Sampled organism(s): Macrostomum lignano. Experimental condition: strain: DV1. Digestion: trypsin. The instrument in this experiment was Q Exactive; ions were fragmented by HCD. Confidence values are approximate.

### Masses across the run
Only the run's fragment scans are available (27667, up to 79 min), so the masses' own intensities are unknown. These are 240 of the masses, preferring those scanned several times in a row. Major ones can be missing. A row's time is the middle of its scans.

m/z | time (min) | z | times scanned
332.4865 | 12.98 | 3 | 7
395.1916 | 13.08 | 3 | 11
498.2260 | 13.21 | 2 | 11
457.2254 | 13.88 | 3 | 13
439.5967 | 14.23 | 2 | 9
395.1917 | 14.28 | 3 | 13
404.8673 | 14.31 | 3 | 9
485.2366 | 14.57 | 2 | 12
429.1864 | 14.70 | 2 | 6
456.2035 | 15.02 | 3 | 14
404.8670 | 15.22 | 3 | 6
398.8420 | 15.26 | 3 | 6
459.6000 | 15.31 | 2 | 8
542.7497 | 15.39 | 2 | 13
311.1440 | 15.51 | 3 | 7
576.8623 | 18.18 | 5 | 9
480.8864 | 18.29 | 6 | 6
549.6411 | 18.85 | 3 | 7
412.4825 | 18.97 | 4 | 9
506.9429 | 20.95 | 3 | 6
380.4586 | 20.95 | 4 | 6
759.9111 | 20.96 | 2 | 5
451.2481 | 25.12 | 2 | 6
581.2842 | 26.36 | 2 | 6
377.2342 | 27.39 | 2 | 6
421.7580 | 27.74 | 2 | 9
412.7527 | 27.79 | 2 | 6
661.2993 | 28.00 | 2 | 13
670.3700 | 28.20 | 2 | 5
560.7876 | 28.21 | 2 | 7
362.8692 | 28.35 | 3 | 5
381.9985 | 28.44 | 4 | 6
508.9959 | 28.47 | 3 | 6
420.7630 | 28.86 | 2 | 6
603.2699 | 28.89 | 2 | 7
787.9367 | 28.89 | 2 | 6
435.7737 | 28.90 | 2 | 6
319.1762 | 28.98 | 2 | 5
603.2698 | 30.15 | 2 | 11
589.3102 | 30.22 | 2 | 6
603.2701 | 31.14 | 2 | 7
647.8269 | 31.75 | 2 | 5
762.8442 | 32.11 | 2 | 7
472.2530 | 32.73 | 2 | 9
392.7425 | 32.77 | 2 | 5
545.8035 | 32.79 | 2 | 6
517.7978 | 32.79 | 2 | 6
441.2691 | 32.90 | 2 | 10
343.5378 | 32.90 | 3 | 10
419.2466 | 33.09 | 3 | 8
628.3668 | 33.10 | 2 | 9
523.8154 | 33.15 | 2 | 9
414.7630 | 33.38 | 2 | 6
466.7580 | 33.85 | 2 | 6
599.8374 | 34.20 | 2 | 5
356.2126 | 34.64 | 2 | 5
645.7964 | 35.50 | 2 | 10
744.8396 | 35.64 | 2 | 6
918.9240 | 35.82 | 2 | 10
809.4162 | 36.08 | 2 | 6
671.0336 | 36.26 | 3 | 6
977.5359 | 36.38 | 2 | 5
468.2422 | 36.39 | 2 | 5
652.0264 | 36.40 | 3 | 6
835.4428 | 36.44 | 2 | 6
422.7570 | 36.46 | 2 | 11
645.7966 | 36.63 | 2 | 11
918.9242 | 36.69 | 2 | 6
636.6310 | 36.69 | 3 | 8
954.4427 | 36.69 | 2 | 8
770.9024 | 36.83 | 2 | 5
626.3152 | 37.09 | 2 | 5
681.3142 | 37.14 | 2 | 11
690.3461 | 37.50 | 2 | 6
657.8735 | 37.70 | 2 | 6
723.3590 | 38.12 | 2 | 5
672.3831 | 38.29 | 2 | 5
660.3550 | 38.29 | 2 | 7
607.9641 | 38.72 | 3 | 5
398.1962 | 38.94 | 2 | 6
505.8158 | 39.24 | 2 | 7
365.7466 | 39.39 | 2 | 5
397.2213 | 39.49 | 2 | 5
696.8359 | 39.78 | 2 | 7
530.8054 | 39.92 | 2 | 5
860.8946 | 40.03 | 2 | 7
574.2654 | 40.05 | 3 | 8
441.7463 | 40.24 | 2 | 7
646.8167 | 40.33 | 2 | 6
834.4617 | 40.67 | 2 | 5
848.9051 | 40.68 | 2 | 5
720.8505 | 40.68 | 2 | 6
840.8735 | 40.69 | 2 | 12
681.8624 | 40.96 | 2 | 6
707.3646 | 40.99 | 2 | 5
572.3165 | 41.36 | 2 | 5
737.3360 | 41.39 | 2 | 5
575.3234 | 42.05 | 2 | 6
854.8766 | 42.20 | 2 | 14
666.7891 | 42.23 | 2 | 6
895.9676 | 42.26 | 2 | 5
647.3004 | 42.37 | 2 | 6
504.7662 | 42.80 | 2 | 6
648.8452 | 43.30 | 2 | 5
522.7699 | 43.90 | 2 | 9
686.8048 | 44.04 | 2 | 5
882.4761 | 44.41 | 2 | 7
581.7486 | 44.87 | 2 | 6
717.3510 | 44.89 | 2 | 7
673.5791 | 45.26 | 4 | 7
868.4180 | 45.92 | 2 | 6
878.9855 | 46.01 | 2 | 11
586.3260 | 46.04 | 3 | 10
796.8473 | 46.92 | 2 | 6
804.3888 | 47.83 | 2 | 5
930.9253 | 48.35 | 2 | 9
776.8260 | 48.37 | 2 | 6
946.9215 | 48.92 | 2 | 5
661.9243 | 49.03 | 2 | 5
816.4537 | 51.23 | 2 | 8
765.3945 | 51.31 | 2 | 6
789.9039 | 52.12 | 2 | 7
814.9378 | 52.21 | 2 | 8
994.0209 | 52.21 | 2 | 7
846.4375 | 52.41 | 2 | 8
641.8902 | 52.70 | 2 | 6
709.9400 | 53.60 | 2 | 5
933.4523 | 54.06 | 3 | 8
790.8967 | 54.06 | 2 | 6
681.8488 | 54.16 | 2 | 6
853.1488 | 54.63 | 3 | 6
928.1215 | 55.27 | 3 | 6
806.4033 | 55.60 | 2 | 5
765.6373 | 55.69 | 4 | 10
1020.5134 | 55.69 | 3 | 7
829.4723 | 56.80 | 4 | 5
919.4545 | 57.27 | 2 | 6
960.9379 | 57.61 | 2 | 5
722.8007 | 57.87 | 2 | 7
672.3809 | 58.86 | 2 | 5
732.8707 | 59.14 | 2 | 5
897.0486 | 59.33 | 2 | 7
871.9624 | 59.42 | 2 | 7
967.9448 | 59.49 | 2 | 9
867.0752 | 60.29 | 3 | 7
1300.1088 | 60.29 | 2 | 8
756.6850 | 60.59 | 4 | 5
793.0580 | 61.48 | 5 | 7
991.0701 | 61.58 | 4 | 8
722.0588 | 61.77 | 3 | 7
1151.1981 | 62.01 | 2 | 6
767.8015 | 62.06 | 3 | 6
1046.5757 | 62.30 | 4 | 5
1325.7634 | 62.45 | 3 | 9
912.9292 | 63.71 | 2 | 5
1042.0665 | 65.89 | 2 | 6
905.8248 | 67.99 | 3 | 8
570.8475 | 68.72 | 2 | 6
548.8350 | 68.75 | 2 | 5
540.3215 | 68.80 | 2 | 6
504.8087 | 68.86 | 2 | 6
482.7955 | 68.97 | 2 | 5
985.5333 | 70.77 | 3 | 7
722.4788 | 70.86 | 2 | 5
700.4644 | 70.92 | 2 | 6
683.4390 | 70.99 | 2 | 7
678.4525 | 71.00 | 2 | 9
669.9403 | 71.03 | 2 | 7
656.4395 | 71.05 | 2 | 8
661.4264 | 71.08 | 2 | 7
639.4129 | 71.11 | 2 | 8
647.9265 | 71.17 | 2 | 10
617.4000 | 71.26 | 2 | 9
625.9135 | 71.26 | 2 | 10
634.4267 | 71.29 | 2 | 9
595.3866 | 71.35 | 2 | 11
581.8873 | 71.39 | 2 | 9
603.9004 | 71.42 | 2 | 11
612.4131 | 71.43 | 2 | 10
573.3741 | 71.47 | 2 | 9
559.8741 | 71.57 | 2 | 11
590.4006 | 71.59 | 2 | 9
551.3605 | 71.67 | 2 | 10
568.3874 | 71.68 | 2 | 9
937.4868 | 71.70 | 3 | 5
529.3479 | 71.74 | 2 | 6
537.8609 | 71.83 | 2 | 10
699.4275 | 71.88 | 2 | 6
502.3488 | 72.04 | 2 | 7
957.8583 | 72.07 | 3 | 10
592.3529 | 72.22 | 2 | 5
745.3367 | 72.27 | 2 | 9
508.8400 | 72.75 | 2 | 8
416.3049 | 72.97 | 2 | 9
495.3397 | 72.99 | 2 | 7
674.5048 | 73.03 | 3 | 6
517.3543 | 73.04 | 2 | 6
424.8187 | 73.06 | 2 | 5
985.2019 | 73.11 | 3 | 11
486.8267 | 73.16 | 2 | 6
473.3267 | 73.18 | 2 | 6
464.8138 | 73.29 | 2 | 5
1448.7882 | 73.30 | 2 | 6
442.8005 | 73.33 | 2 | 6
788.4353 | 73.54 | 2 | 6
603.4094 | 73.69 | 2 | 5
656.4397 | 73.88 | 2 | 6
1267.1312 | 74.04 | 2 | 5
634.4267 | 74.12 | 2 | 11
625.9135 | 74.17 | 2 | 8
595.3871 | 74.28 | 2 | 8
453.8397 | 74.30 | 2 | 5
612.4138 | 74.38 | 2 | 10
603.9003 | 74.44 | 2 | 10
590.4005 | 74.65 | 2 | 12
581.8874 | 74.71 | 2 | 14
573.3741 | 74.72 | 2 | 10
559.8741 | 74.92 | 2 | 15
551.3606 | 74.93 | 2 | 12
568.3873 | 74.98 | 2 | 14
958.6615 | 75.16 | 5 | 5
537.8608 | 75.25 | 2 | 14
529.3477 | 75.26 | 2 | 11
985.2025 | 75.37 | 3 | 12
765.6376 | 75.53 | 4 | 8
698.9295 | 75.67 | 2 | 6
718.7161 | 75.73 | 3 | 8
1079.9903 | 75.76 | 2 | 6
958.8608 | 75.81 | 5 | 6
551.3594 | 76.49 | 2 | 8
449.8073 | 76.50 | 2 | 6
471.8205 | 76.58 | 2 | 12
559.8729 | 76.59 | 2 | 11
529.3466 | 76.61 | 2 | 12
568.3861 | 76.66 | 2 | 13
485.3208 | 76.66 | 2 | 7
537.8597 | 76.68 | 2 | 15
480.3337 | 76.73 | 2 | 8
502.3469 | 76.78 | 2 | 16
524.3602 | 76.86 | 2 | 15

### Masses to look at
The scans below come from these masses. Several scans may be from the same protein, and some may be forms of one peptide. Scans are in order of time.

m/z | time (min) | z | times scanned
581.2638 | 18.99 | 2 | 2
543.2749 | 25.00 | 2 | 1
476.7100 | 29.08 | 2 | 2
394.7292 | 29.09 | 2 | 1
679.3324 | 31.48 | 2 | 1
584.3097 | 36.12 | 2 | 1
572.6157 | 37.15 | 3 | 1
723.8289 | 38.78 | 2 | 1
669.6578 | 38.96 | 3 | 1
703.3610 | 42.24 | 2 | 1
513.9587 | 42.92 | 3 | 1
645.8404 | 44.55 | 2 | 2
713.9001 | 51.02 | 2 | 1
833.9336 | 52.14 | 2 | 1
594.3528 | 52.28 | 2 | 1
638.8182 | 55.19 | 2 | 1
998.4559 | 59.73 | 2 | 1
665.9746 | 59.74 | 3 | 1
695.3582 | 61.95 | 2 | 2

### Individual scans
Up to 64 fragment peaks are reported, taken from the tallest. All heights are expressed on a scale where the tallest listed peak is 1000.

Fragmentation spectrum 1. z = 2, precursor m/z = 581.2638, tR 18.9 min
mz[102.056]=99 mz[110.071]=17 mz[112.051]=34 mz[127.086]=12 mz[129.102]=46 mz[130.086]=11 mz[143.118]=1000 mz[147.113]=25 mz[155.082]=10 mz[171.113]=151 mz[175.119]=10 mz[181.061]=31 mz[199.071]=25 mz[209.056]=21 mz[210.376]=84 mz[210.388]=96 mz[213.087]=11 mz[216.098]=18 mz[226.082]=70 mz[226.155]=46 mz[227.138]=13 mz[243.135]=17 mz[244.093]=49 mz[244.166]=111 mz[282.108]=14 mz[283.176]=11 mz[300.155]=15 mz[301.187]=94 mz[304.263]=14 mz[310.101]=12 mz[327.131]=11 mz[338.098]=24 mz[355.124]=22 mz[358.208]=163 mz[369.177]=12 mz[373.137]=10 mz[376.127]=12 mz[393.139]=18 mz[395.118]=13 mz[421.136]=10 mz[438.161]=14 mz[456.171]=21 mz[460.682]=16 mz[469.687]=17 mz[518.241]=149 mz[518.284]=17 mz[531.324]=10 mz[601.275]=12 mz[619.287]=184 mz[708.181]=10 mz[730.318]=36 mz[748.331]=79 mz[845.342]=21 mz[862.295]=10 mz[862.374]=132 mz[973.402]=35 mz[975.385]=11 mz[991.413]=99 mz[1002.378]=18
Peptide call: GIENETC[Carbamidomethyl]GGPK
Confidence in the match: 99%
Protein: WSC domain-containing protein (BOX15_Mlig011934g3, A0A267GHR3)
Peak assignments: 102.056 is Imm-E | 127.086 is internal-GP-CO | 129.102 is y1-H2O | 130.086 is y1-NH3 | 143.118 is a2 | 147.113 is y1 | 155.082 is internal-GP | 171.113 is b2 | 216.098 is internal-EN-CO | 226.082 is internal-EN-H2O | 226.155 is y2-H2O | 227.138 is y2-NH3 | 243.135 is internal-IE | 244.093 is internal-EN | 244.166 is y2 | 283.176 is y3-H2O | 300.155 is b3 | 301.187 is y3 | 355.124 is internal-ENE-H2O | 358.208 is y4 | 373.137 is internal-ENE | 376.127 is internal-TC[Carbamidomethyl]GG | 518.241 is y5 | 601.275 is y6-H2O | 619.287 is y6 | 730.318 is y7-H2O | 748.331 is y7 | 845.342 is y8-NH3 | 862.374 is y8 | 973.402 is y9-H2O | 991.413 is y9

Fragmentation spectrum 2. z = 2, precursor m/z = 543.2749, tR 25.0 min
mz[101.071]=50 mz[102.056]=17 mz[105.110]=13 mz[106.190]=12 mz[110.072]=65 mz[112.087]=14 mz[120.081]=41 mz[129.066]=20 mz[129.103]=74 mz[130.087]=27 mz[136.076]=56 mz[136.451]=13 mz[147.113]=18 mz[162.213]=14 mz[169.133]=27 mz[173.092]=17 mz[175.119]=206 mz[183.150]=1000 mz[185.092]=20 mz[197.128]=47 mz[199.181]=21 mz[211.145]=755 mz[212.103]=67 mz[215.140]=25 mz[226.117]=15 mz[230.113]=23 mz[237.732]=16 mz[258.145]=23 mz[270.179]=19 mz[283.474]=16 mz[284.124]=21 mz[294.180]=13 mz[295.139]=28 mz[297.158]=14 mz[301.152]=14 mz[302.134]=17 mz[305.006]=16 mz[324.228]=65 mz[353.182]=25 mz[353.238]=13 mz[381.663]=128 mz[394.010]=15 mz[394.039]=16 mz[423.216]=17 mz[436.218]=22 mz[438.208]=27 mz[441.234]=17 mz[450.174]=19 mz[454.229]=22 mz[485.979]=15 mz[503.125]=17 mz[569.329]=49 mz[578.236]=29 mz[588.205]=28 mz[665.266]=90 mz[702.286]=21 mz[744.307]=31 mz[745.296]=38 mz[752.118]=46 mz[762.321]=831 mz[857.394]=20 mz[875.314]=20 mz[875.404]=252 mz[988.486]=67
Peptide call: PILPSQC[Carbamidomethyl]DR
Confidence in the match: 99%
Protein: WSC domain-containing protein (BOX15_Mlig011934g3, A0A267GHR3)
Peak assignments: 101.071 is Imm-Q | 112.087 is Imm-R-NH3 | 175.119 is y1 | 183.150 is a2 | 185.092 is internal-PS | 211.145 is b2 | 324.228 is b3 | 381.663 is y6++ | 438.208 is y7++ | 450.174 is y3 | 578.236 is y4 | 588.205 is internal-PSQC[Carbamidomethyl]D | 665.266 is y5 | 744.307 is y6-H2O | 745.296 is y6-NH3 | 762.321 is y6 | 857.394 is y7-H2O | 875.404 is y7 | 988.486 is y8

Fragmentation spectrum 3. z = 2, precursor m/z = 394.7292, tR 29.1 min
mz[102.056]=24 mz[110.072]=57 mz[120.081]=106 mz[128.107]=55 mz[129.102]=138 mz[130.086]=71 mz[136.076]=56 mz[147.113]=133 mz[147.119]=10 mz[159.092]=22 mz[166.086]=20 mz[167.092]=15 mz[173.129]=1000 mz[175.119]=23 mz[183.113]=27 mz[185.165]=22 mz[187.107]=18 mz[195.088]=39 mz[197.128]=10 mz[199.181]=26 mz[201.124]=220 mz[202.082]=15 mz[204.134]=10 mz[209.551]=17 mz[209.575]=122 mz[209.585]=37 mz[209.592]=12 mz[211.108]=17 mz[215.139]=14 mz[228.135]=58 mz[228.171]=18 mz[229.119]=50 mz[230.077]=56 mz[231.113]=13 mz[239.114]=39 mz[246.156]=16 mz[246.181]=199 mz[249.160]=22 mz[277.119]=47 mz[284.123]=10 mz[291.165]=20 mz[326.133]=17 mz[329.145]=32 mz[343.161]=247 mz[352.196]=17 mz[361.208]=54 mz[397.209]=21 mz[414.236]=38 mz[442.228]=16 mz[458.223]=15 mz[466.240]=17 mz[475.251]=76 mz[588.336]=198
Peptide call: SLLNDVK
Confidence in the match: 98%
Protein: EF-hand domain-containing protein (BOX15_Mlig028972g2, A0A267G1X5)
Peak assignments: 129.102 is y1-H2O | 130.086 is y1-NH3 | 147.113 is y1 | 173.129 is a2 | 183.113 is b2-H2O | 201.124 is b2 | 202.082 is internal-ND-CO | 228.135 is internal-LN | 228.171 is y2-H2O | 230.077 is internal-ND | 246.181 is y2 | 329.145 is internal-NDV | 343.161 is internal-LND | 361.208 is y3 | 442.228 is internal-LNDV | 458.223 is y4-NH3 | 475.251 is y4 | 588.336 is y5

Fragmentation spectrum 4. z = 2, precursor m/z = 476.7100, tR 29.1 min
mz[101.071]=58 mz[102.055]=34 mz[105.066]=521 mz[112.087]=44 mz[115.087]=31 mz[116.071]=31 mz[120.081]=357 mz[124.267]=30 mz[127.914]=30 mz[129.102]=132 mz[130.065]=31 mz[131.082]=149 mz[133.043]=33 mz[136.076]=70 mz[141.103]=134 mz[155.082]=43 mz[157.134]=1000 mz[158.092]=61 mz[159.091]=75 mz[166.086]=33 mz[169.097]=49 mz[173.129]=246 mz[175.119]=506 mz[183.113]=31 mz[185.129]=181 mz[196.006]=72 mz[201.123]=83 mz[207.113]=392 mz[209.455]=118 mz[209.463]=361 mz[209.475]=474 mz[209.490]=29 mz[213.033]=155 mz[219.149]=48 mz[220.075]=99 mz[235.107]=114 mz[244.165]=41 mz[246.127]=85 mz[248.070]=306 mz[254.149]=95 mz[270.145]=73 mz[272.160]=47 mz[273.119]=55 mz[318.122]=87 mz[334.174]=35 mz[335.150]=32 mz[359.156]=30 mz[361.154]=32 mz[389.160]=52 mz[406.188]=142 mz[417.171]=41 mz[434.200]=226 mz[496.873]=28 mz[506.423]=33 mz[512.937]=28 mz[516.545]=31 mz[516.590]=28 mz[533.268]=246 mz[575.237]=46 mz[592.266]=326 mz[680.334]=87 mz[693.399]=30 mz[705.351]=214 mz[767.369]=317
Peptide call: SC[Carbamidomethyl]IWAC[Carbamidomethyl]R
Confidence in the match: 99%
Protein: WSC domain-containing protein (BOX15_Mlig011934g3, A0A267GHR3)
Peak assignments: 112.087 is Imm-R-NH3 | 133.043 is Imm-C(cam) | 158.092 is y1-NH3 | 159.091 is Imm-W | 175.119 is y1 | 220.075 is a2 | 248.070 is b2 | 318.122 is y2-NH3 | 335.150 is y2 | 361.154 is b3 | 389.160 is y3-NH3 | 406.188 is y3 | 575.237 is y4-NH3 | 592.266 is y4 | 705.351 is y5
Likely co-fragmented peptide: AISFVGSDR, 2+, precursor 476.25. Ions: 185.129 is b2 | 272.160 is b3 | 434.200 is y4 | 533.268 is y5 | 680.334 is y6 | 767.369 is y7

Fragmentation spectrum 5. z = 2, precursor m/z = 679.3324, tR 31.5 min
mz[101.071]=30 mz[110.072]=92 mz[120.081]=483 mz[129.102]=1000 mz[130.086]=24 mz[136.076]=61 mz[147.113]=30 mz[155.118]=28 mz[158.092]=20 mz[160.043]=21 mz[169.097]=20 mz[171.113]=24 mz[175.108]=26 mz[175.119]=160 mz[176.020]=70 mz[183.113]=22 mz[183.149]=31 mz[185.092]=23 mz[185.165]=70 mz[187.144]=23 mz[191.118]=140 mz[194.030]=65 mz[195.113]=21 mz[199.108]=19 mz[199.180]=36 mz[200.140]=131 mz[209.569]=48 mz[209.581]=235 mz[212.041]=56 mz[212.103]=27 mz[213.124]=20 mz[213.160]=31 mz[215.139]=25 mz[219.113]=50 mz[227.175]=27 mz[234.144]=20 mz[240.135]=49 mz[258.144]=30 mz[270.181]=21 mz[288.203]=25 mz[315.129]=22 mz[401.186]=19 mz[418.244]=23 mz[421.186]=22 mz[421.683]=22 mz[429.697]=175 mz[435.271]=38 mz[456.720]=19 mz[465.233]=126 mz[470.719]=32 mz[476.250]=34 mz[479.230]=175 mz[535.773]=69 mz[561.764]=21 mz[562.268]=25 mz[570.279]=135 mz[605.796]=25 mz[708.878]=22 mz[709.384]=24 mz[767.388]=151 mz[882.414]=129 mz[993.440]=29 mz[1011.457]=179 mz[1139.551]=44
Peptide call: FAKEDSNMFLR
Confidence in the match: 99%
Protein: WSC domain-containing protein (BOX15_Mlig011934g3, A0A267GHR3)
Peak assignments: 120.081 is Imm-F | 158.092 is y1-NH3 | 175.119 is y1 | 191.118 is a2 | 219.113 is b2 | 288.203 is y2 | 418.244 is y3-NH3 | 435.271 is y3 | 476.250 is b4 | 561.764 is y9-NH3++ | 562.268 is y9-NH3++ isotope | 570.279 is y9++ | 605.796 is y10++ | 767.388 is y6 | 882.414 is y7 | 993.440 is y8-H2O | 1011.457 is y8 | 1139.551 is y9

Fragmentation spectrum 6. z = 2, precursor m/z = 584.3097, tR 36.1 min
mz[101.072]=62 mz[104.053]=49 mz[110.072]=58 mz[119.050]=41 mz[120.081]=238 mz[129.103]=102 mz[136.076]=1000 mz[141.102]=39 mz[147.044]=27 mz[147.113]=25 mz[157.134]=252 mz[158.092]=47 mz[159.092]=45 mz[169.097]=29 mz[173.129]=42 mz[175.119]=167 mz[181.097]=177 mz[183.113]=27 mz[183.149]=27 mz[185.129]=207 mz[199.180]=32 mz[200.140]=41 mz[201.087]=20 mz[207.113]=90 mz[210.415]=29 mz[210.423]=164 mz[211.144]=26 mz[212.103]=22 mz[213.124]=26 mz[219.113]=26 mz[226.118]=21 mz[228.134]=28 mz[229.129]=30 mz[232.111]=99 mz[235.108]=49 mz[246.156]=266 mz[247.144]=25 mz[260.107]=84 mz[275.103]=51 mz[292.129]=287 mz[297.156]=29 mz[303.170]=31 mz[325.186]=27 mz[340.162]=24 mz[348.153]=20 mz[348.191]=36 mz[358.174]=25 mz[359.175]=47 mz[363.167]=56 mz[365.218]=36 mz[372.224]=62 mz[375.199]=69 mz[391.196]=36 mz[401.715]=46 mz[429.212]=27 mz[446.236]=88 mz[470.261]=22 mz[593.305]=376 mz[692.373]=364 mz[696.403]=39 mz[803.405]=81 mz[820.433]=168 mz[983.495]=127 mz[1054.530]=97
Peptide call: IAYQVFAEAR
Confidence in the match: 99%
Protein: Small ribosomal subunit protein eS19 (A0A1I8H6S6)
Peak assignments: 101.072 is Imm-Q | 120.081 is Imm-F | 136.076 is Imm-Y | 157.134 is a2 | 158.092 is y1-NH3 | 175.119 is y1 | 185.129 is b2 | 200.140 is internal-QV-CO | 201.087 is internal-AE | 207.113 is internal-AY-CO | 219.113 is internal-FA | 228.134 is internal-QV | 229.129 is y2-NH3 | 235.108 is internal-AY | 246.156 is y2 | 247.144 is internal-VF | 292.129 is internal-YQ | 297.156 is y5++ | 348.153 is internal-FAE | 348.191 is b3 | 358.174 is y3-NH3 | 363.167 is internal-AYQ | 375.199 is y3 | 391.196 is internal-YQV | 401.715 is y7-H2O++ | 429.212 is y4-NH3 | 446.236 is y4 | 593.305 is y5 | 692.373 is y6 | 803.405 is y7-NH3 | 820.433 is y7 | 983.495 is y8 | 1054.530 is y9

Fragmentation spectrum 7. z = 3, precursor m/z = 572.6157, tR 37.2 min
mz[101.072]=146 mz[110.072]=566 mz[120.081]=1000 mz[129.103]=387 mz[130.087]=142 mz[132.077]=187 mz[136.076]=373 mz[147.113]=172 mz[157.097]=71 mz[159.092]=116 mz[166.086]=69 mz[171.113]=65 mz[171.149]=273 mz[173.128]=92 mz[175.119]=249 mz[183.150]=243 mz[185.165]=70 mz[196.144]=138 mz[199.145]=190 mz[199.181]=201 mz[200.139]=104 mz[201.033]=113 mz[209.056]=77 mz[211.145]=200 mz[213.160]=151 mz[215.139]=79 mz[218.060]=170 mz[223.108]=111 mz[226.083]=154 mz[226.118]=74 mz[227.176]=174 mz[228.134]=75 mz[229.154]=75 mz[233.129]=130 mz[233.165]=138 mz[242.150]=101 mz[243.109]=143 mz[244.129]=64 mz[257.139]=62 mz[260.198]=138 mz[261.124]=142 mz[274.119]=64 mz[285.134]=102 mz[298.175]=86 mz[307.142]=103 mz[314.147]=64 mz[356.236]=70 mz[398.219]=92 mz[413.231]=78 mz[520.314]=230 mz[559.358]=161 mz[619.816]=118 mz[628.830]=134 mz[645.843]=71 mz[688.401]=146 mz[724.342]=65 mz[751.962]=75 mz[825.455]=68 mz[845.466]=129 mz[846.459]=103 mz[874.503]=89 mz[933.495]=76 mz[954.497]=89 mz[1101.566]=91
Peptide call: GC[Carbamidomethyl]FLHFEHESALIR
Confidence in the match: 99%
Protein: WSC domain-containing protein (BOX15_Mlig011934g3, A0A267GHR3)
Peak assignments: 110.072 is Imm-H | 120.081 is Imm-F | 175.119 is y1 | 218.060 is b2 | 398.219 is internal-FLH | 413.231 is y7++ | 559.358 is y5 | 619.816 is y10++ | 688.401 is y6 | 825.455 is y7 | 954.497 is y8 | 1101.566 is y9

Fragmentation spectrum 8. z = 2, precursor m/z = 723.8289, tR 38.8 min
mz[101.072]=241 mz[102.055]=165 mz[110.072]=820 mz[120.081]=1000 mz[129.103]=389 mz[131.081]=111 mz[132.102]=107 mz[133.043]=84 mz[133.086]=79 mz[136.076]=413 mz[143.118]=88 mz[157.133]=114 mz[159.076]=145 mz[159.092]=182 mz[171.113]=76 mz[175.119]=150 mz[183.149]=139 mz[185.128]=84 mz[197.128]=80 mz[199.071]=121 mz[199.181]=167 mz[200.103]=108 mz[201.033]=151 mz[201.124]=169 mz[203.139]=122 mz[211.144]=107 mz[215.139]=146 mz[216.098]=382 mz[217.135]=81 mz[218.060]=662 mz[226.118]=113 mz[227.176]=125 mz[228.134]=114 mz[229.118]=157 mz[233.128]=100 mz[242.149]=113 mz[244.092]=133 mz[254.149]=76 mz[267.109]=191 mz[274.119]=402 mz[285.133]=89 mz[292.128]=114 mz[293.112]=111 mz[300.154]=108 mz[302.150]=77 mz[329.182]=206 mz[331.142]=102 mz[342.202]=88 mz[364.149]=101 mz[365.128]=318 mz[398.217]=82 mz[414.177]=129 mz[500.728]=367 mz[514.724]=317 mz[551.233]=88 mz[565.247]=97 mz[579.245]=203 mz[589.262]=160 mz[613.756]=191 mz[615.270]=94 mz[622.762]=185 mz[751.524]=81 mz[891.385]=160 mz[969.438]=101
Peptide call: GC[Carbamidomethyl]FLHFEHESAL
Confidence in the match: 99%
Protein: WSC domain-containing protein (BOX15_Mlig011934g3, A0A267GHR3)
Peak assignments: 102.055 is Imm-E | 110.072 is Imm-H | 120.081 is Imm-F | 132.102 is y1 | 133.043 is Imm-C(cam) | 185.128 is y2-H2O | 203.139 is y2 | 218.060 is b2 | 365.128 is b3 | 398.217 is internal-FLH | 414.177 is internal-HFE | 514.724 is b8++ | 551.233 is internal-HFEH | 579.245 is b9++ | 613.756 is b10-H2O++ | 615.270 is b5 | 622.762 is b10++ | 891.385 is b7 | 969.438 is y8

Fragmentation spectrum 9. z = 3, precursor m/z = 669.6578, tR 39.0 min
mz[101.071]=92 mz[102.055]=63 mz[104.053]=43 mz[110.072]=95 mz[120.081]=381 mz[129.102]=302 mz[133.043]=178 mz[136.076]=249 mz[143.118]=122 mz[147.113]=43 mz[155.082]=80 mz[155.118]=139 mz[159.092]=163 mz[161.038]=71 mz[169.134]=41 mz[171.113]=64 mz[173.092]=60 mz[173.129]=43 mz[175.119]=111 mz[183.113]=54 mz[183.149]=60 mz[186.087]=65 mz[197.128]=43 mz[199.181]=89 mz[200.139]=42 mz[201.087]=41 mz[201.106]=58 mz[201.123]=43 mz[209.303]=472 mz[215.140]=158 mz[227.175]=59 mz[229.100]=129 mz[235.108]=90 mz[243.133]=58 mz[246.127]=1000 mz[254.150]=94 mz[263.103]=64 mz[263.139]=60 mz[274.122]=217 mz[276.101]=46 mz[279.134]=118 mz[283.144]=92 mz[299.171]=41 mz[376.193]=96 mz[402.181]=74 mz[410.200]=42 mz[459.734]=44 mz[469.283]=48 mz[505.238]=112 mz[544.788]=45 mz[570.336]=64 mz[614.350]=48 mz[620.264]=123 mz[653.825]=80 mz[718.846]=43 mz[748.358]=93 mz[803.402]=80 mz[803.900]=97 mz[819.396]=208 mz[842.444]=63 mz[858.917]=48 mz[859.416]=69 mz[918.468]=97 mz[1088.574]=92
Peptide call: C[Carbamidomethyl]LQGLESMGLVAKDESGGR
Confidence in the match: 99%
Protein: Small ribosomal subunit protein eS19 (A0A1I8H6S6)
Peak assignments: 101.071 is Imm-Q | 102.055 is Imm-E | 104.053 is Imm-M | 133.043 is a1 | 175.119 is y1 | 246.127 is a2 | 274.122 is b2 | 276.101 is internal-SMG | 299.171 is internal-LQG | 376.193 is y4 | 402.181 is b3 | 410.200 is y8++ | 459.734 is y9++ | 505.238 is y5 | 544.788 is y11++ | 620.264 is y6 | 653.825 is y13++ | 748.358 is y7 | 803.402 is y16++ | 803.900 is y16++ isotope | 819.396 is y8 | 858.917 is y17-NH3++ | 859.416 is y17-NH3++ isotope | 918.468 is y9 | 1088.574 is y11

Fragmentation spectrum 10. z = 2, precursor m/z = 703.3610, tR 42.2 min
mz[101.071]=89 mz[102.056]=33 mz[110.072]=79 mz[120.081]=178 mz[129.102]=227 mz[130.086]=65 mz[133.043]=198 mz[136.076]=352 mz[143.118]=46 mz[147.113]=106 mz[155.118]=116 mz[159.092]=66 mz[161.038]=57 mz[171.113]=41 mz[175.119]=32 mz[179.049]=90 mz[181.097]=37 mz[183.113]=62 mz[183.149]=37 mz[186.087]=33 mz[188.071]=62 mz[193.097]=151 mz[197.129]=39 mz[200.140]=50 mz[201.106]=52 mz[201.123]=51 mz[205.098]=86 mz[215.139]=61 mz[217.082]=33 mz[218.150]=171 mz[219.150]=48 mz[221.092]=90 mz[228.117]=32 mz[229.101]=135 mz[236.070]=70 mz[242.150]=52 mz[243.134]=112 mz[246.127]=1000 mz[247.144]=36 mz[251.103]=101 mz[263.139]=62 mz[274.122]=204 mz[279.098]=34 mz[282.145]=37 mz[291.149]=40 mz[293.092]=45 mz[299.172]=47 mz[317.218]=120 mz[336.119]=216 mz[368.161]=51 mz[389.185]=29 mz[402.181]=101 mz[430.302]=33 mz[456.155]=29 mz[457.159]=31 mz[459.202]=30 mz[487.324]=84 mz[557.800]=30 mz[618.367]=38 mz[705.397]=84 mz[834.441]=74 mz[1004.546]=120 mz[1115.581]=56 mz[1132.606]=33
Against scan 9, this peptide measures about 601.24 Da lighter. The peaks in common include scan 9's b2 and b3. Shifted by that mass: scan 9's y7 to 147.113 (y1 here), y8 to 218.150 (y2 here), y9 to 317.218 (y3 here), y11 to 487.324 (y5 here).
Peptide call: C[Carbamidomethyl]LQGLESMGLVAK
Confidence in the match: 99%
Protein: Small ribosomal subunit protein eS19 (A0A1I8H6S6)
Peak assignments: 101.071 is Imm-Q | 102.056 is Imm-E | 129.102 is y1-H2O | 130.086 is y1-NH3 | 133.043 is a1 | 143.118 is internal-GL-CO | 147.113 is y1 | 171.113 is internal-GL | 186.087 is internal-QG | 200.140 is y2-H2O | 201.123 is y2-NH3 | 215.139 is internal-LE-CO | 217.082 is internal-ES | 218.150 is y2 | 242.150 is internal-LQ | 243.134 is internal-LE | 246.127 is a2 | 274.122 is b2 | 299.172 is internal-LQG | 317.218 is y3 | 389.185 is internal-SMGL | 402.181 is b3 | 430.302 is y4 | 459.202 is b4 | 487.324 is y5 | 557.800 is y11-H2O++ | 618.367 is y6 | 705.397 is y7 | 834.441 is y8 | 1004.546 is y10 | 1115.581 is y11-NH3 | 1132.606 is y11

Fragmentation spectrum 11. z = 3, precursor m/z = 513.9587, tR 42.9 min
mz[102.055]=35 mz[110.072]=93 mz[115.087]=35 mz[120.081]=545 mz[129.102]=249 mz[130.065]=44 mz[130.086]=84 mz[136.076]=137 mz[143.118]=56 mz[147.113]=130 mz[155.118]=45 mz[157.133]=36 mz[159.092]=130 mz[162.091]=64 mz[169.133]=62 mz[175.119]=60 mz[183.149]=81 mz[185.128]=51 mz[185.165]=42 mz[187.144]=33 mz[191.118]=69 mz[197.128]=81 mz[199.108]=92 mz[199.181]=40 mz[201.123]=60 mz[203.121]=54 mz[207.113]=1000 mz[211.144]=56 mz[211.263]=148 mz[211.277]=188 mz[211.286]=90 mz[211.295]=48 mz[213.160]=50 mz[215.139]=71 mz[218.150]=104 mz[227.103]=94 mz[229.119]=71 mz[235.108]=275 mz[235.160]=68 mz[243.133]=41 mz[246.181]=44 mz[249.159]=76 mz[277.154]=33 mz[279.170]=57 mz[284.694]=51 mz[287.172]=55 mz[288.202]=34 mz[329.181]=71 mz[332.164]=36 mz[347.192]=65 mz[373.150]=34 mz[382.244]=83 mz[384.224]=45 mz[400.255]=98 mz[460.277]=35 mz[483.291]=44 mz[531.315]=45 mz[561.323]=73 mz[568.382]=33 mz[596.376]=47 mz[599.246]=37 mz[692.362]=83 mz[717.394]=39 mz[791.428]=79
Peptide call: TGKLPVPEWADVVK via the M+1 peak
Confidence in the match: 90%
Protein: Small ribosomal subunit protein eS19 (A0A1I8H6S6)
Peak assignments: 102.055 is Imm-E | 129.102 is y1-H2O | 130.086 is y1-NH3 | 147.113 is y1 | 159.092 is Imm-W | 246.181 is y2 | 249.159 is b5++ | 287.172 is b3 | 382.244 is b4-H2O | 400.255 is b4 | 460.277 is y4 | 531.315 is y5 | 568.382 is a6 | 596.376 is b6 | 717.394 is y6

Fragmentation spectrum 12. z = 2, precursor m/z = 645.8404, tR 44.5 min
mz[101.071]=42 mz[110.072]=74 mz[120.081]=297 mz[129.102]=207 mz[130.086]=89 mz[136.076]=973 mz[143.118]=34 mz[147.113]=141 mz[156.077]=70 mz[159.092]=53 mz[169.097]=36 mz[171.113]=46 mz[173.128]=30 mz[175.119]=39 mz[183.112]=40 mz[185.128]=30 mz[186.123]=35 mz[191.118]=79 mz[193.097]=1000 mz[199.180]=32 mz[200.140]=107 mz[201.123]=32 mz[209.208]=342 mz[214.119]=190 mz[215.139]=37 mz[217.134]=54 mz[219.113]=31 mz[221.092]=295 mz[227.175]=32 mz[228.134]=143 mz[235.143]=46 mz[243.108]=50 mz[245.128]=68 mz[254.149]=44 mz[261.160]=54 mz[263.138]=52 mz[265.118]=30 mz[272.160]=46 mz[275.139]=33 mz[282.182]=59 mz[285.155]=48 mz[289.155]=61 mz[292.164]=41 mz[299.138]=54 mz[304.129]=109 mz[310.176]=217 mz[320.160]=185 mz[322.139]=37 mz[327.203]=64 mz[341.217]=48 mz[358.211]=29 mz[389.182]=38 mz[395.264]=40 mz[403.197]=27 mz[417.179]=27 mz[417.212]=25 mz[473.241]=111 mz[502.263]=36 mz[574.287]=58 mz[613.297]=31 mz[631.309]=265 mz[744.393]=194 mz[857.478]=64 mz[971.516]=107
Peptide call: GYVNLLGTYYK
Confidence in the match: 99%
Protein: WSC domain-containing protein (BOX15_Mlig011934g3, A0A267GHR3)
Peak assignments: 129.102 is y1-H2O | 130.086 is y1-NH3 | 136.076 is Imm-Y | 143.118 is internal-LG-CO | 147.113 is y1 | 171.113 is internal-LG | 186.123 is internal-VN-CO | 193.097 is a2 | 199.180 is internal-LL-CO | 200.140 is internal-NL-CO | 214.119 is internal-VN | 221.092 is b2 | 227.175 is internal-LL | 228.134 is internal-NL | 235.143 is internal-YV-CO | 254.149 is internal-LGT-H2O | 263.138 is internal-YV | 265.118 is internal-TY | 272.160 is internal-LGT | 292.164 is a3 | 304.129 is internal-GTY-H2O | 310.176 is y2 | 320.160 is b3 | 322.139 is internal-GTY | 327.203 is internal-VNL | 341.217 is internal-NLL | 417.179 is b4-NH3 | 473.241 is y3 | 574.287 is y4 | 613.297 is y5-H2O | 631.309 is y5 | 744.393 is y6 | 857.478 is y7 | 971.516 is y8

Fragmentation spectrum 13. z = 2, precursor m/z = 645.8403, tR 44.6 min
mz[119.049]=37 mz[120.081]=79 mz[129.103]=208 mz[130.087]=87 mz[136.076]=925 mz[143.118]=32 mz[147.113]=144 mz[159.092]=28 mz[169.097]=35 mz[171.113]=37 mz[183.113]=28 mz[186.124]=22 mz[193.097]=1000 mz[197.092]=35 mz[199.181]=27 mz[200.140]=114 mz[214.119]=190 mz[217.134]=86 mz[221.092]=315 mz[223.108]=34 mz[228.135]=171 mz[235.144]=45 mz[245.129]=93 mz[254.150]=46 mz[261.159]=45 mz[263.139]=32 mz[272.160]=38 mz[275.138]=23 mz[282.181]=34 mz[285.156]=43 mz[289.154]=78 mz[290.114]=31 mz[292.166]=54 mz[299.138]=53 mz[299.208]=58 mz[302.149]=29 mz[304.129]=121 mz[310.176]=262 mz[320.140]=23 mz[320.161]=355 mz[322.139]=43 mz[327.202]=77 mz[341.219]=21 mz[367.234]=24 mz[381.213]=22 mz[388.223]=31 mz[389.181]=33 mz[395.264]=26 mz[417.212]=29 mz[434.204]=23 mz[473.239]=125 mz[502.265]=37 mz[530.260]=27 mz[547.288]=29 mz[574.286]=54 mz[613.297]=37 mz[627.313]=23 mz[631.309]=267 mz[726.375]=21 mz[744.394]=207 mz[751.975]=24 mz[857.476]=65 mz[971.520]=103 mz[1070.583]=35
Same precursor as scan 12 and at about the same time. The peaks in common include scan 12's y1, y2, y3, y4, y5, y6, y7 and y8.
Peptide call: GYVNLLGTYYK
Confidence in the match: 99%
Protein: WSC domain-containing protein (BOX15_Mlig011934g3, A0A267GHR3)
Peak assignments: 129.103 is y1-H2O | 130.087 is y1-NH3 | 136.076 is Imm-Y | 143.118 is internal-LG-CO | 147.113 is y1 | 171.113 is internal-LG | 186.124 is internal-VN-CO | 193.097 is a2 | 200.140 is internal-NL-CO | 214.119 is internal-VN | 221.092 is b2 | 228.135 is internal-NL | 235.144 is internal-YV-CO | 254.150 is internal-LGT-H2O | 263.139 is internal-YV | 272.160 is internal-LGT | 292.166 is a3 | 302.149 is b3-H2O | 304.129 is internal-GTY-H2O | 310.176 is y2 | 320.161 is b3 | 322.139 is internal-GTY | 327.202 is internal-VNL | 341.219 is internal-NLL | 434.204 is b4 | 473.239 is y3 | 530.260 is b5-NH3 | 547.288 is b5 | 574.286 is y4 | 613.297 is y5-H2O | 631.309 is y5 | 744.394 is y6 | 857.476 is y7 | 971.520 is y8 | 1070.583 is y9

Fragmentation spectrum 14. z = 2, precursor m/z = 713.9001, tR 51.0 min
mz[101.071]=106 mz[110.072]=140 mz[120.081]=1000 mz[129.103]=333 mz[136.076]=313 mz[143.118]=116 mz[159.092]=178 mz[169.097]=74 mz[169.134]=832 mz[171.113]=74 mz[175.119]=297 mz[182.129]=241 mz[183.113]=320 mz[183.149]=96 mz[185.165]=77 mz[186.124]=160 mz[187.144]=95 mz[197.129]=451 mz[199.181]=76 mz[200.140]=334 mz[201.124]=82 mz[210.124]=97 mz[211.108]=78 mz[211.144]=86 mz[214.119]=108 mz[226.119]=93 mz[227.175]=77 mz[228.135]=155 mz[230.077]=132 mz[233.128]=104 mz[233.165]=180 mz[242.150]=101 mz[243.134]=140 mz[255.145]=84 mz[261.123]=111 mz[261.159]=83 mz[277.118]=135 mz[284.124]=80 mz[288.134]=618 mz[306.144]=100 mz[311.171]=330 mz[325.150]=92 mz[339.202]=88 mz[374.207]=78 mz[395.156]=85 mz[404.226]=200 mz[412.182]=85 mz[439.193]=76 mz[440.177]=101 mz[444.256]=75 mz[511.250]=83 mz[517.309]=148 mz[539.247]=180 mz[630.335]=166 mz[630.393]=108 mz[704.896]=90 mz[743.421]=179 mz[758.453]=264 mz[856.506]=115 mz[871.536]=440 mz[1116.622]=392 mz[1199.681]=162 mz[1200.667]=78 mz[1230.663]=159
Peptide call: QVDNVIQLITQR
Confidence in the match: 90%
Protein: FERM domain-containing protein (BOX15_Mlig000767g5, A0A267H6S9)
Peak assignments: 101.071 is a1 | 175.119 is y1 | 200.140 is a2 | 210.124 is b2-H2O | 211.108 is b2-NH3 | 228.135 is b2 | 325.150 is b3-H2O | 404.226 is y3 | 439.193 is b4-H2O | 440.177 is b4-NH3 | 517.309 is y4 | 539.247 is b5-NH3 | 630.393 is y5 | 704.896 is p-H2O++ | 758.453 is y6 | 871.536 is y7 | 1199.681 is y10

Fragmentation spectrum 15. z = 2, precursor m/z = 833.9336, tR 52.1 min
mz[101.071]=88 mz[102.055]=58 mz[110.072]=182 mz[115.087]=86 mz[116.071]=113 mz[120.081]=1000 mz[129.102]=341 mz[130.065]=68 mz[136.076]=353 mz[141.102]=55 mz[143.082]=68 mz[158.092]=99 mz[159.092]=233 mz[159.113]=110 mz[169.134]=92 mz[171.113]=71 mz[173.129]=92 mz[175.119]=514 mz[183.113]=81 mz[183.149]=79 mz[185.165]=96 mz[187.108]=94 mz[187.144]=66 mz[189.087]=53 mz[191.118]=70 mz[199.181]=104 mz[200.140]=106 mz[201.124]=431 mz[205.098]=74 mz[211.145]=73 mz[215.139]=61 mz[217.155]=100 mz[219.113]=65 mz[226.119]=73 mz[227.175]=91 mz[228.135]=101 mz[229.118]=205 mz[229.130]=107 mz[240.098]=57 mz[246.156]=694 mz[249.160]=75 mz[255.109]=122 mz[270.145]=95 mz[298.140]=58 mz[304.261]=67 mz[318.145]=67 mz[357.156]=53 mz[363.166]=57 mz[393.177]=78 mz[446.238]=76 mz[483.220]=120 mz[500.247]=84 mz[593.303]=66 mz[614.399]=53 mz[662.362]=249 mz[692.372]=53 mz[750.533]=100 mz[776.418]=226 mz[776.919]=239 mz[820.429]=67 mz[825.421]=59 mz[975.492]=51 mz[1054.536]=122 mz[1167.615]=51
Against scan 6, this peptide measures about 499.25 Da heavier. Shared peaks include that scan's y1, y2, y4, y5, y6, y7 and y9.
Peptide call: DLDRIAYQVFAEAR
Confidence in the match: 99%
Protein: Small ribosomal subunit protein eS19 (A0A1I8H6S6)
Peak assignments: 101.071 is Imm-Q | 102.055 is Imm-E | 120.081 is Imm-F | 136.076 is Imm-Y | 158.092 is y1-NH3 | 175.119 is y1 | 191.118 is internal-FA-CO | 200.140 is internal-QV-CO | 201.124 is a2 | 219.113 is internal-FA | 228.135 is internal-QV | 229.118 is b2 | 229.130 is y2-NH3 | 246.156 is y2 | 363.166 is internal-AYQ | 446.238 is y4 | 483.220 is b4-NH3 | 500.247 is b4 | 593.303 is y5 | 662.362 is y11++ | 692.372 is y6 | 776.418 is y13++ | 776.919 is y13++ isotope | 820.429 is y7 | 825.421 is p-NH3++ | 975.492 is b8 | 1054.536 is y9 | 1167.615 is y10

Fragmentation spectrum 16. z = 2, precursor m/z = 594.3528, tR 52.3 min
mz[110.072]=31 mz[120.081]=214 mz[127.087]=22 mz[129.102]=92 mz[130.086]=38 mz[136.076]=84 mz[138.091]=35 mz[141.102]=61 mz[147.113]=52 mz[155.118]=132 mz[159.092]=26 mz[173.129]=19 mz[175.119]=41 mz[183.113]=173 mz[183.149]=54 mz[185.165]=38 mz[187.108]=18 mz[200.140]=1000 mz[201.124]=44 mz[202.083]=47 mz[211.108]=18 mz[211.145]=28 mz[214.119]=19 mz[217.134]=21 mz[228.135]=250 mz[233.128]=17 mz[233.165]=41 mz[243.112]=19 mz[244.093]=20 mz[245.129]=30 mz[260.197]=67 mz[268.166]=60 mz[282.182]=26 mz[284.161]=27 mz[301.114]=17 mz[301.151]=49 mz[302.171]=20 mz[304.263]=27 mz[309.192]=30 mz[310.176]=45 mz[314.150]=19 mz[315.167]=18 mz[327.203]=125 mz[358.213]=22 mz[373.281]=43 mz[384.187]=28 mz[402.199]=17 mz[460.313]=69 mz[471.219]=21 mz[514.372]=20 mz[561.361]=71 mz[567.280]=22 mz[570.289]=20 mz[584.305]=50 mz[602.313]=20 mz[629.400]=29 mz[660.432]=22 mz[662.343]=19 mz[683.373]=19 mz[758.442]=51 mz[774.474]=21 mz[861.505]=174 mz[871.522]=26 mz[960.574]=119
Peptide call: NLVSNVTSLLK
Confidence in the match: 99%
Protein: FERM domain-containing protein (BOX15_Mlig000767g5, A0A267H6S9)
Peak assignments: 129.102 is y1-H2O | 130.086 is y1-NH3 | 147.113 is y1 | 173.129 is internal-VT-CO | 183.113 is internal-VT-H2O | 187.108 is internal-VS | 200.140 is a2 | 201.124 is internal-VT | 202.083 is internal-SN | 211.108 is b2-NH3 | 214.119 is internal-NV | 228.135 is b2 | 260.197 is y2 | 284.161 is internal-TSL-H2O | 301.151 is internal-VSN | 302.171 is internal-TSL | 309.192 is b3-H2O | 310.176 is b3-NH3 | 315.167 is internal-NVT | 327.203 is b3 | 373.281 is y3 | 402.199 is internal-SNVT | 460.313 is y4 | 561.361 is y5 | 660.432 is y6 | 774.474 is y7 | 861.505 is y8 | 960.574 is y9

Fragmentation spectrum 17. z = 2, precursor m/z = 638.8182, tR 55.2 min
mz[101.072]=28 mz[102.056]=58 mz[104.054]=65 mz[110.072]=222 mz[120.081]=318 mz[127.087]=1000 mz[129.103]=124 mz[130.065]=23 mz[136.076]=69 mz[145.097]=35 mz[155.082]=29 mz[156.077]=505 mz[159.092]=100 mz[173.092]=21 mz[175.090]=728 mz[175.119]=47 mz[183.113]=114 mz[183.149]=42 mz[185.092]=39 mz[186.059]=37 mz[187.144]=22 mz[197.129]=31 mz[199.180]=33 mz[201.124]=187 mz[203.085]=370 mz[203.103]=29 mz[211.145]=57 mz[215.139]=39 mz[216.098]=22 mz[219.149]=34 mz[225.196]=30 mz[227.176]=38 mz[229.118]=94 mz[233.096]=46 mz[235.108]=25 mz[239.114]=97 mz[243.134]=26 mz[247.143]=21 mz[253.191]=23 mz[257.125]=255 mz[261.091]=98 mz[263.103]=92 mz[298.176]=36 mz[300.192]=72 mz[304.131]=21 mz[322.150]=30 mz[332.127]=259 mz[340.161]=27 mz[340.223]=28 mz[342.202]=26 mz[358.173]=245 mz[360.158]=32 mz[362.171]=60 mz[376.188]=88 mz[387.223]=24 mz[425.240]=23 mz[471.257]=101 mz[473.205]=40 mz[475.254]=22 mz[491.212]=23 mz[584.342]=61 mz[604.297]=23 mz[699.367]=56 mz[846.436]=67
Peptide call: AMEVFDLLTTH
Confidence in the match: 99%
Protein: a variant or close relative of WSC domain-containing protein (BOX15_Mlig011934g3, A0A267GHR3)
Peak assignments: 102.056 is Imm-E | 104.054 is Imm-M | 110.072 is Imm-H | 120.081 is Imm-F | 156.077 is y1 | 175.090 is a2 | 185.092 is internal-TT-H2O | 187.144 is internal-LT-CO | 197.129 is internal-LT-H2O | 199.180 is internal-LL-CO | 201.124 is internal-EV-CO | 203.085 is b2 | 203.103 is internal-TT | 215.139 is internal-LT | 219.149 is internal-VF-CO | 227.176 is internal-LL | 229.118 is internal-EV | 233.096 is internal-ME-CO | 235.108 is internal-FD-CO | 239.114 is y2-H2O | 247.143 is internal-VF | 257.125 is y2 | 261.091 is internal-ME | 263.103 is internal-FD | 304.131 is a3 | 332.127 is b3 | 340.161 is y3-H2O | 342.202 is internal-DLL | 358.173 is y3 | 360.158 is internal-MEV | 362.171 is internal-VFD | 376.188 is internal-EVF | 471.257 is y4 | 475.254 is internal-VFDL | 491.212 is internal-EVFD | 584.342 is y5 | 699.367 is y6 | 846.436 is y7

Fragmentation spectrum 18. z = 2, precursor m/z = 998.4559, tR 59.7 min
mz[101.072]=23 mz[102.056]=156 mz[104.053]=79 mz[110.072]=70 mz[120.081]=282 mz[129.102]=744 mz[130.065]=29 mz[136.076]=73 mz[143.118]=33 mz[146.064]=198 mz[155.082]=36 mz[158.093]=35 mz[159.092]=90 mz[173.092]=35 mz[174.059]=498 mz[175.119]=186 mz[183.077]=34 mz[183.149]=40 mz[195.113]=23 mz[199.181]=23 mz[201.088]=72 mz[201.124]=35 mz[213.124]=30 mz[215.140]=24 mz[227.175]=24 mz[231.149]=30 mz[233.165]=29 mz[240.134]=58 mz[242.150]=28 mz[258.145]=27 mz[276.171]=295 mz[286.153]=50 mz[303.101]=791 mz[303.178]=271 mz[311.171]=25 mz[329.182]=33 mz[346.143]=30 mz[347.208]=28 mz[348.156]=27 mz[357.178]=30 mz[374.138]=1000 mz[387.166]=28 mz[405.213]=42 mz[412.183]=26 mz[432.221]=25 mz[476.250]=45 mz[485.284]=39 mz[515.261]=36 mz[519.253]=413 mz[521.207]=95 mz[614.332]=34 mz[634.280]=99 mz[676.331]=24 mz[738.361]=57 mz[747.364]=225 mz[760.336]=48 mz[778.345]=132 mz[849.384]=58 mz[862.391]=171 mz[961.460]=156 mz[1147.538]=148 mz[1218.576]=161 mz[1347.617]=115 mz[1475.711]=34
Peptide call: [Acetyl]-MEAFKEAWVDIDSEQR
Confidence in the match: 99%
Protein: EF-hand domain-containing protein (BOX15_Mlig028972g2, A0A267G1X5)
Peak assignments: 101.072 is Imm-Q | 102.056 is Imm-E | 104.053 is Imm-M | 120.081 is Imm-F | 146.064 is a1 | 158.093 is y1-NH3 | 159.092 is Imm-W | 173.092 is internal-EA-CO | 174.059 is b1 | 175.119 is y1 | 183.077 is internal-EA-H2O | 201.088 is internal-EA | 240.134 is internal-KE-H2O | 258.145 is internal-KE | 276.171 is internal-FK | 286.153 is y2-NH3 | 303.101 is b2 | 303.178 is y2 | 311.171 is internal-KEA-H2O | 329.182 is internal-KEA | 346.143 is a3 | 347.208 is internal-AFK | 348.156 is internal-EAF | 374.138 is b3 | 387.166 is internal-EAW | 405.213 is internal-FKE | 432.221 is y3 | 476.250 is internal-EAFK | 515.261 is internal-KEAW | 519.253 is y4 | 521.207 is b4 | 634.280 is y5 | 738.361 is y12++ | 747.364 is y6 | 760.336 is b6-H2O | 778.345 is b6 | 849.384 is b7 | 862.391 is y7 | 961.460 is y8 | 1147.538 is y9 | 1218.576 is y10 | 1347.617 is y11 | 1475.711 is y12

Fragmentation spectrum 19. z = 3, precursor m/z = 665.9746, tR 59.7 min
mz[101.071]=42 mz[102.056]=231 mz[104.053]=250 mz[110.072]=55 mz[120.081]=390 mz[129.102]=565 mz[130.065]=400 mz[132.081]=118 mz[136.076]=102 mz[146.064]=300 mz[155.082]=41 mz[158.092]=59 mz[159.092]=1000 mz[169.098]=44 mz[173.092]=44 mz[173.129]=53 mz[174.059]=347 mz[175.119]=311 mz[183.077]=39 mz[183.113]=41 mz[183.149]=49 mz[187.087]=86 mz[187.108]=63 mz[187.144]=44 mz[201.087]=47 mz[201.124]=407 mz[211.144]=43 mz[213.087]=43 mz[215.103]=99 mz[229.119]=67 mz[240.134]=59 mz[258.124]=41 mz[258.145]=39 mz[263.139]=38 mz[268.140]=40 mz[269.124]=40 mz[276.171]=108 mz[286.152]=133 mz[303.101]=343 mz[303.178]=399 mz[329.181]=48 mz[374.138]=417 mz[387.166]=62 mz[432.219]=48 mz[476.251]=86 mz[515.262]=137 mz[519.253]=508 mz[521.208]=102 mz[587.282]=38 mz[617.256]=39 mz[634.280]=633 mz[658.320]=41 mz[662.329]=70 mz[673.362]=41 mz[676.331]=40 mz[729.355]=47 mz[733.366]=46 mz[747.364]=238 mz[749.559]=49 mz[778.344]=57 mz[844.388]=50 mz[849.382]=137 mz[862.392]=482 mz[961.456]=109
Same neutral mass as scan 18, at another charge and at about the same time. The peaks in common include scan 18's y1, y2, y3, y4, y5, y6, y7 and y8.
Peptide call: [Acetyl]-MEAFKEAWVDIDSEQR
Confidence in the match: 99%
Protein: EF-hand domain-containing protein (BOX15_Mlig028972g2, A0A267G1X5)
Peak assignments: 101.071 is Imm-Q | 102.056 is Imm-E | 104.053 is Imm-M | 120.081 is Imm-F | 146.064 is a1 | 158.092 is y1-NH3 | 159.092 is Imm-W | 173.092 is internal-EA-CO | 174.059 is b1 | 175.119 is y1 | 183.077 is internal-EA-H2O | 187.108 is internal-VD-CO | 201.087 is internal-EA | 201.124 is internal-DI-CO | 215.103 is internal-VD | 229.119 is internal-DI | 240.134 is internal-KE-H2O | 258.124 is internal-AW | 258.145 is internal-KE | 276.171 is internal-FK | 286.152 is y2-NH3 | 303.101 is b2 | 303.178 is y2 | 329.181 is internal-KEA | 374.138 is b3 | 387.166 is internal-EAW | 432.219 is y3 | 476.251 is internal-EAFK | 515.262 is internal-KEAW | 519.253 is y4 | 521.208 is b4 | 617.256 is y5-NH3 | 634.280 is y5 | 729.355 is y6-H2O | 747.364 is y6 | 778.344 is b6 | 844.388 is y7-H2O | 849.382 is b7 | 862.392 is y7 | 961.456 is y8

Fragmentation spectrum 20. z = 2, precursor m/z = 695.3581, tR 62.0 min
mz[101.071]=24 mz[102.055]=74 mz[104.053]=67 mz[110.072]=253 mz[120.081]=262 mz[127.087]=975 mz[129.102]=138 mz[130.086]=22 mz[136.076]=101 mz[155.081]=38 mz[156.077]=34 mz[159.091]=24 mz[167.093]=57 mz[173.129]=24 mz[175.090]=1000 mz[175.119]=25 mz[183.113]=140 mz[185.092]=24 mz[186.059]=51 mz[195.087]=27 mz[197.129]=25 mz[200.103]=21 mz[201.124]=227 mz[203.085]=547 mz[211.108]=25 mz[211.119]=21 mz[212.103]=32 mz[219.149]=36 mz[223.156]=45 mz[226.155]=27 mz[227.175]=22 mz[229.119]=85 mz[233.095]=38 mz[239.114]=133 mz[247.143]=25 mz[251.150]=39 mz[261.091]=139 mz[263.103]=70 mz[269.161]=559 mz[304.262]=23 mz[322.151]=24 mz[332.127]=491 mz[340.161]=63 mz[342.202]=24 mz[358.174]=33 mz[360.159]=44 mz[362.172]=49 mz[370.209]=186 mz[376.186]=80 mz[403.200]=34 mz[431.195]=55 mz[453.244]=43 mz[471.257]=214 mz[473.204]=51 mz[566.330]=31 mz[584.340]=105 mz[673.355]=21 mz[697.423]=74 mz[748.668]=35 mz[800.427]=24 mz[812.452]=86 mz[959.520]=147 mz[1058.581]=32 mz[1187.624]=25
Against scan 17, the neutral mass is about 113.08 Da heavier. The peaks in common include that scan's b2 and b3. Shifted by that mass: that scan's y1 to 269.161 (y2 here), y2 to 370.209 (y3 here), y3 to 471.257 (y4 here), y4 to 584.340 (y5 here), y5 to 697.423 (y6 here).
Peptide call: AMEVFDLLTTHI
Confidence in the match: 99%
Protein: a variant or close relative of WSC domain-containing protein (BOX15_Mlig011934g3, A0A267GHR3)
Peak assignments: 102.055 is Imm-E | 104.053 is Imm-M | 110.072 is Imm-H | 120.081 is Imm-F | 175.090 is a2 | 201.124 is internal-EV-CO | 203.085 is b2 | 211.108 is internal-EV-H2O | 211.119 is internal-TH-CO | 219.149 is internal-VF-CO | 227.175 is internal-LL | 229.119 is internal-EV | 233.095 is internal-ME-CO | 239.114 is internal-TH | 247.143 is internal-VF | 251.150 is y2-H2O | 261.091 is internal-ME | 263.103 is internal-FD | 269.161 is y2 | 322.151 is internal-TTH-H2O | 332.127 is b3 | 340.161 is internal-TTH | 342.202 is internal-DLL | 358.174 is internal-EVF-H2O | 360.159 is internal-MEV | 362.172 is internal-VFD | 370.209 is y3 | 376.186 is internal-EVF | 403.200 is a4 | 431.195 is b4 | 453.244 is y4-H2O | 471.257 is y4 | 566.330 is y5-H2O | 584.340 is y5 | 697.423 is y6 | 812.452 is y7 | 959.520 is y8 | 1058.581 is y9 | 1187.624 is y10

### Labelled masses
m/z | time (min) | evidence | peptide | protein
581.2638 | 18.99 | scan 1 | GIENETC[Carbamidomethyl]GGPK | WSC domain-containing protein (A0A267GHR3)
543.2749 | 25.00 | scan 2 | PILPSQC[Carbamidomethyl]DR | WSC domain-containing protein (A0A267GHR3)
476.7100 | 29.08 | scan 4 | SC[Carbamidomethyl]IWAC[Carbamidomethyl]R | WSC domain-containing protein (A0A267GHR3)
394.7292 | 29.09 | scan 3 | SLLNDVK | EF-hand domain-containing protein (A0A267G1X5)
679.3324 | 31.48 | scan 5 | FAKEDSNMFLR | WSC domain-containing protein (A0A267GHR3)
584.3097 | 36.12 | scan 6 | IAYQVFAEAR | Small ribosomal subunit protein eS19 (A0A1I8H6S6)
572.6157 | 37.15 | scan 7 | GC[Carbamidomethyl]FLHFEHESALIR | WSC domain-containing protein (A0A267GHR3)
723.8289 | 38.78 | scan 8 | GC[Carbamidomethyl]FLHFEHESAL | WSC domain-containing protein (A0A267GHR3)
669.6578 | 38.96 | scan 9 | C[Carbamidomethyl]LQGLESMGLVAKDESGGR | Small ribosomal subunit protein eS19 (A0A1I8H6S6)
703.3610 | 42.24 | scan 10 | C[Carbamidomethyl]LQGLESMGLVAK | Small ribosomal subunit protein eS19 (A0A1I8H6S6)
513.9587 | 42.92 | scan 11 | TGKLPVPEWADVVK via the M+1 peak | Small ribosomal subunit protein eS19 (A0A1I8H6S6)
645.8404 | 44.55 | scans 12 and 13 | GYVNLLGTYYK | WSC domain-containing protein (A0A267GHR3)
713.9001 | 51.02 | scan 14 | QVDNVIQLITQR | FERM domain-containing protein (A0A267H6S9)
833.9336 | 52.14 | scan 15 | DLDRIAYQVFAEAR | Small ribosomal subunit protein eS19 (A0A1I8H6S6)
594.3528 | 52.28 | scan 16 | NLVSNVTSLLK | FERM domain-containing protein (A0A267H6S9)
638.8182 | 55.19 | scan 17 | AMEVFDLLTTH | a variant or close relative of WSC domain-containing protein (A0A267GHR3)
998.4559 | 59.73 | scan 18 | [Acetyl]-MEAFKEAWVDIDSEQR | EF-hand domain-containing protein (A0A267G1X5)
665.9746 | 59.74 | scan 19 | [Acetyl]-MEAFKEAWVDIDSEQR | EF-hand domain-containing protein (A0A267G1X5)
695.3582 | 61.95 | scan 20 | AMEVFDLLTTHI | a variant or close relative of WSC domain-containing protein (A0A267GHR3)

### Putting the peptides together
- Scans 1, 2, 4, 5, 7, 8, 12, 13, 17 and 20: 9 peptides of WSC domain-containing protein (BOX15_Mlig011934g3, A0A267GHR3) or of its close relatives.
- Scans 3, 18 and 19: 2 peptides of EF-hand domain-containing protein (BOX15_Mlig028972g2, A0A267G1X5). These scans cover residues 27-42 and 100-106 of its 192 residues.
- Scans 6, 9, 10, 11 and 15: 5 peptides of Small ribosomal subunit protein eS19 (A0A1I8H6S6). These scans cover residues 737-750, 815-833 and 842-855 of its 857 residues.
- Scans 14 and 16: 2 peptides of FERM domain-containing protein (BOX15_Mlig000767g5, A0A267H6S9). These scans cover residues 1330-1341 and 2289-2299 of its 2808 residues.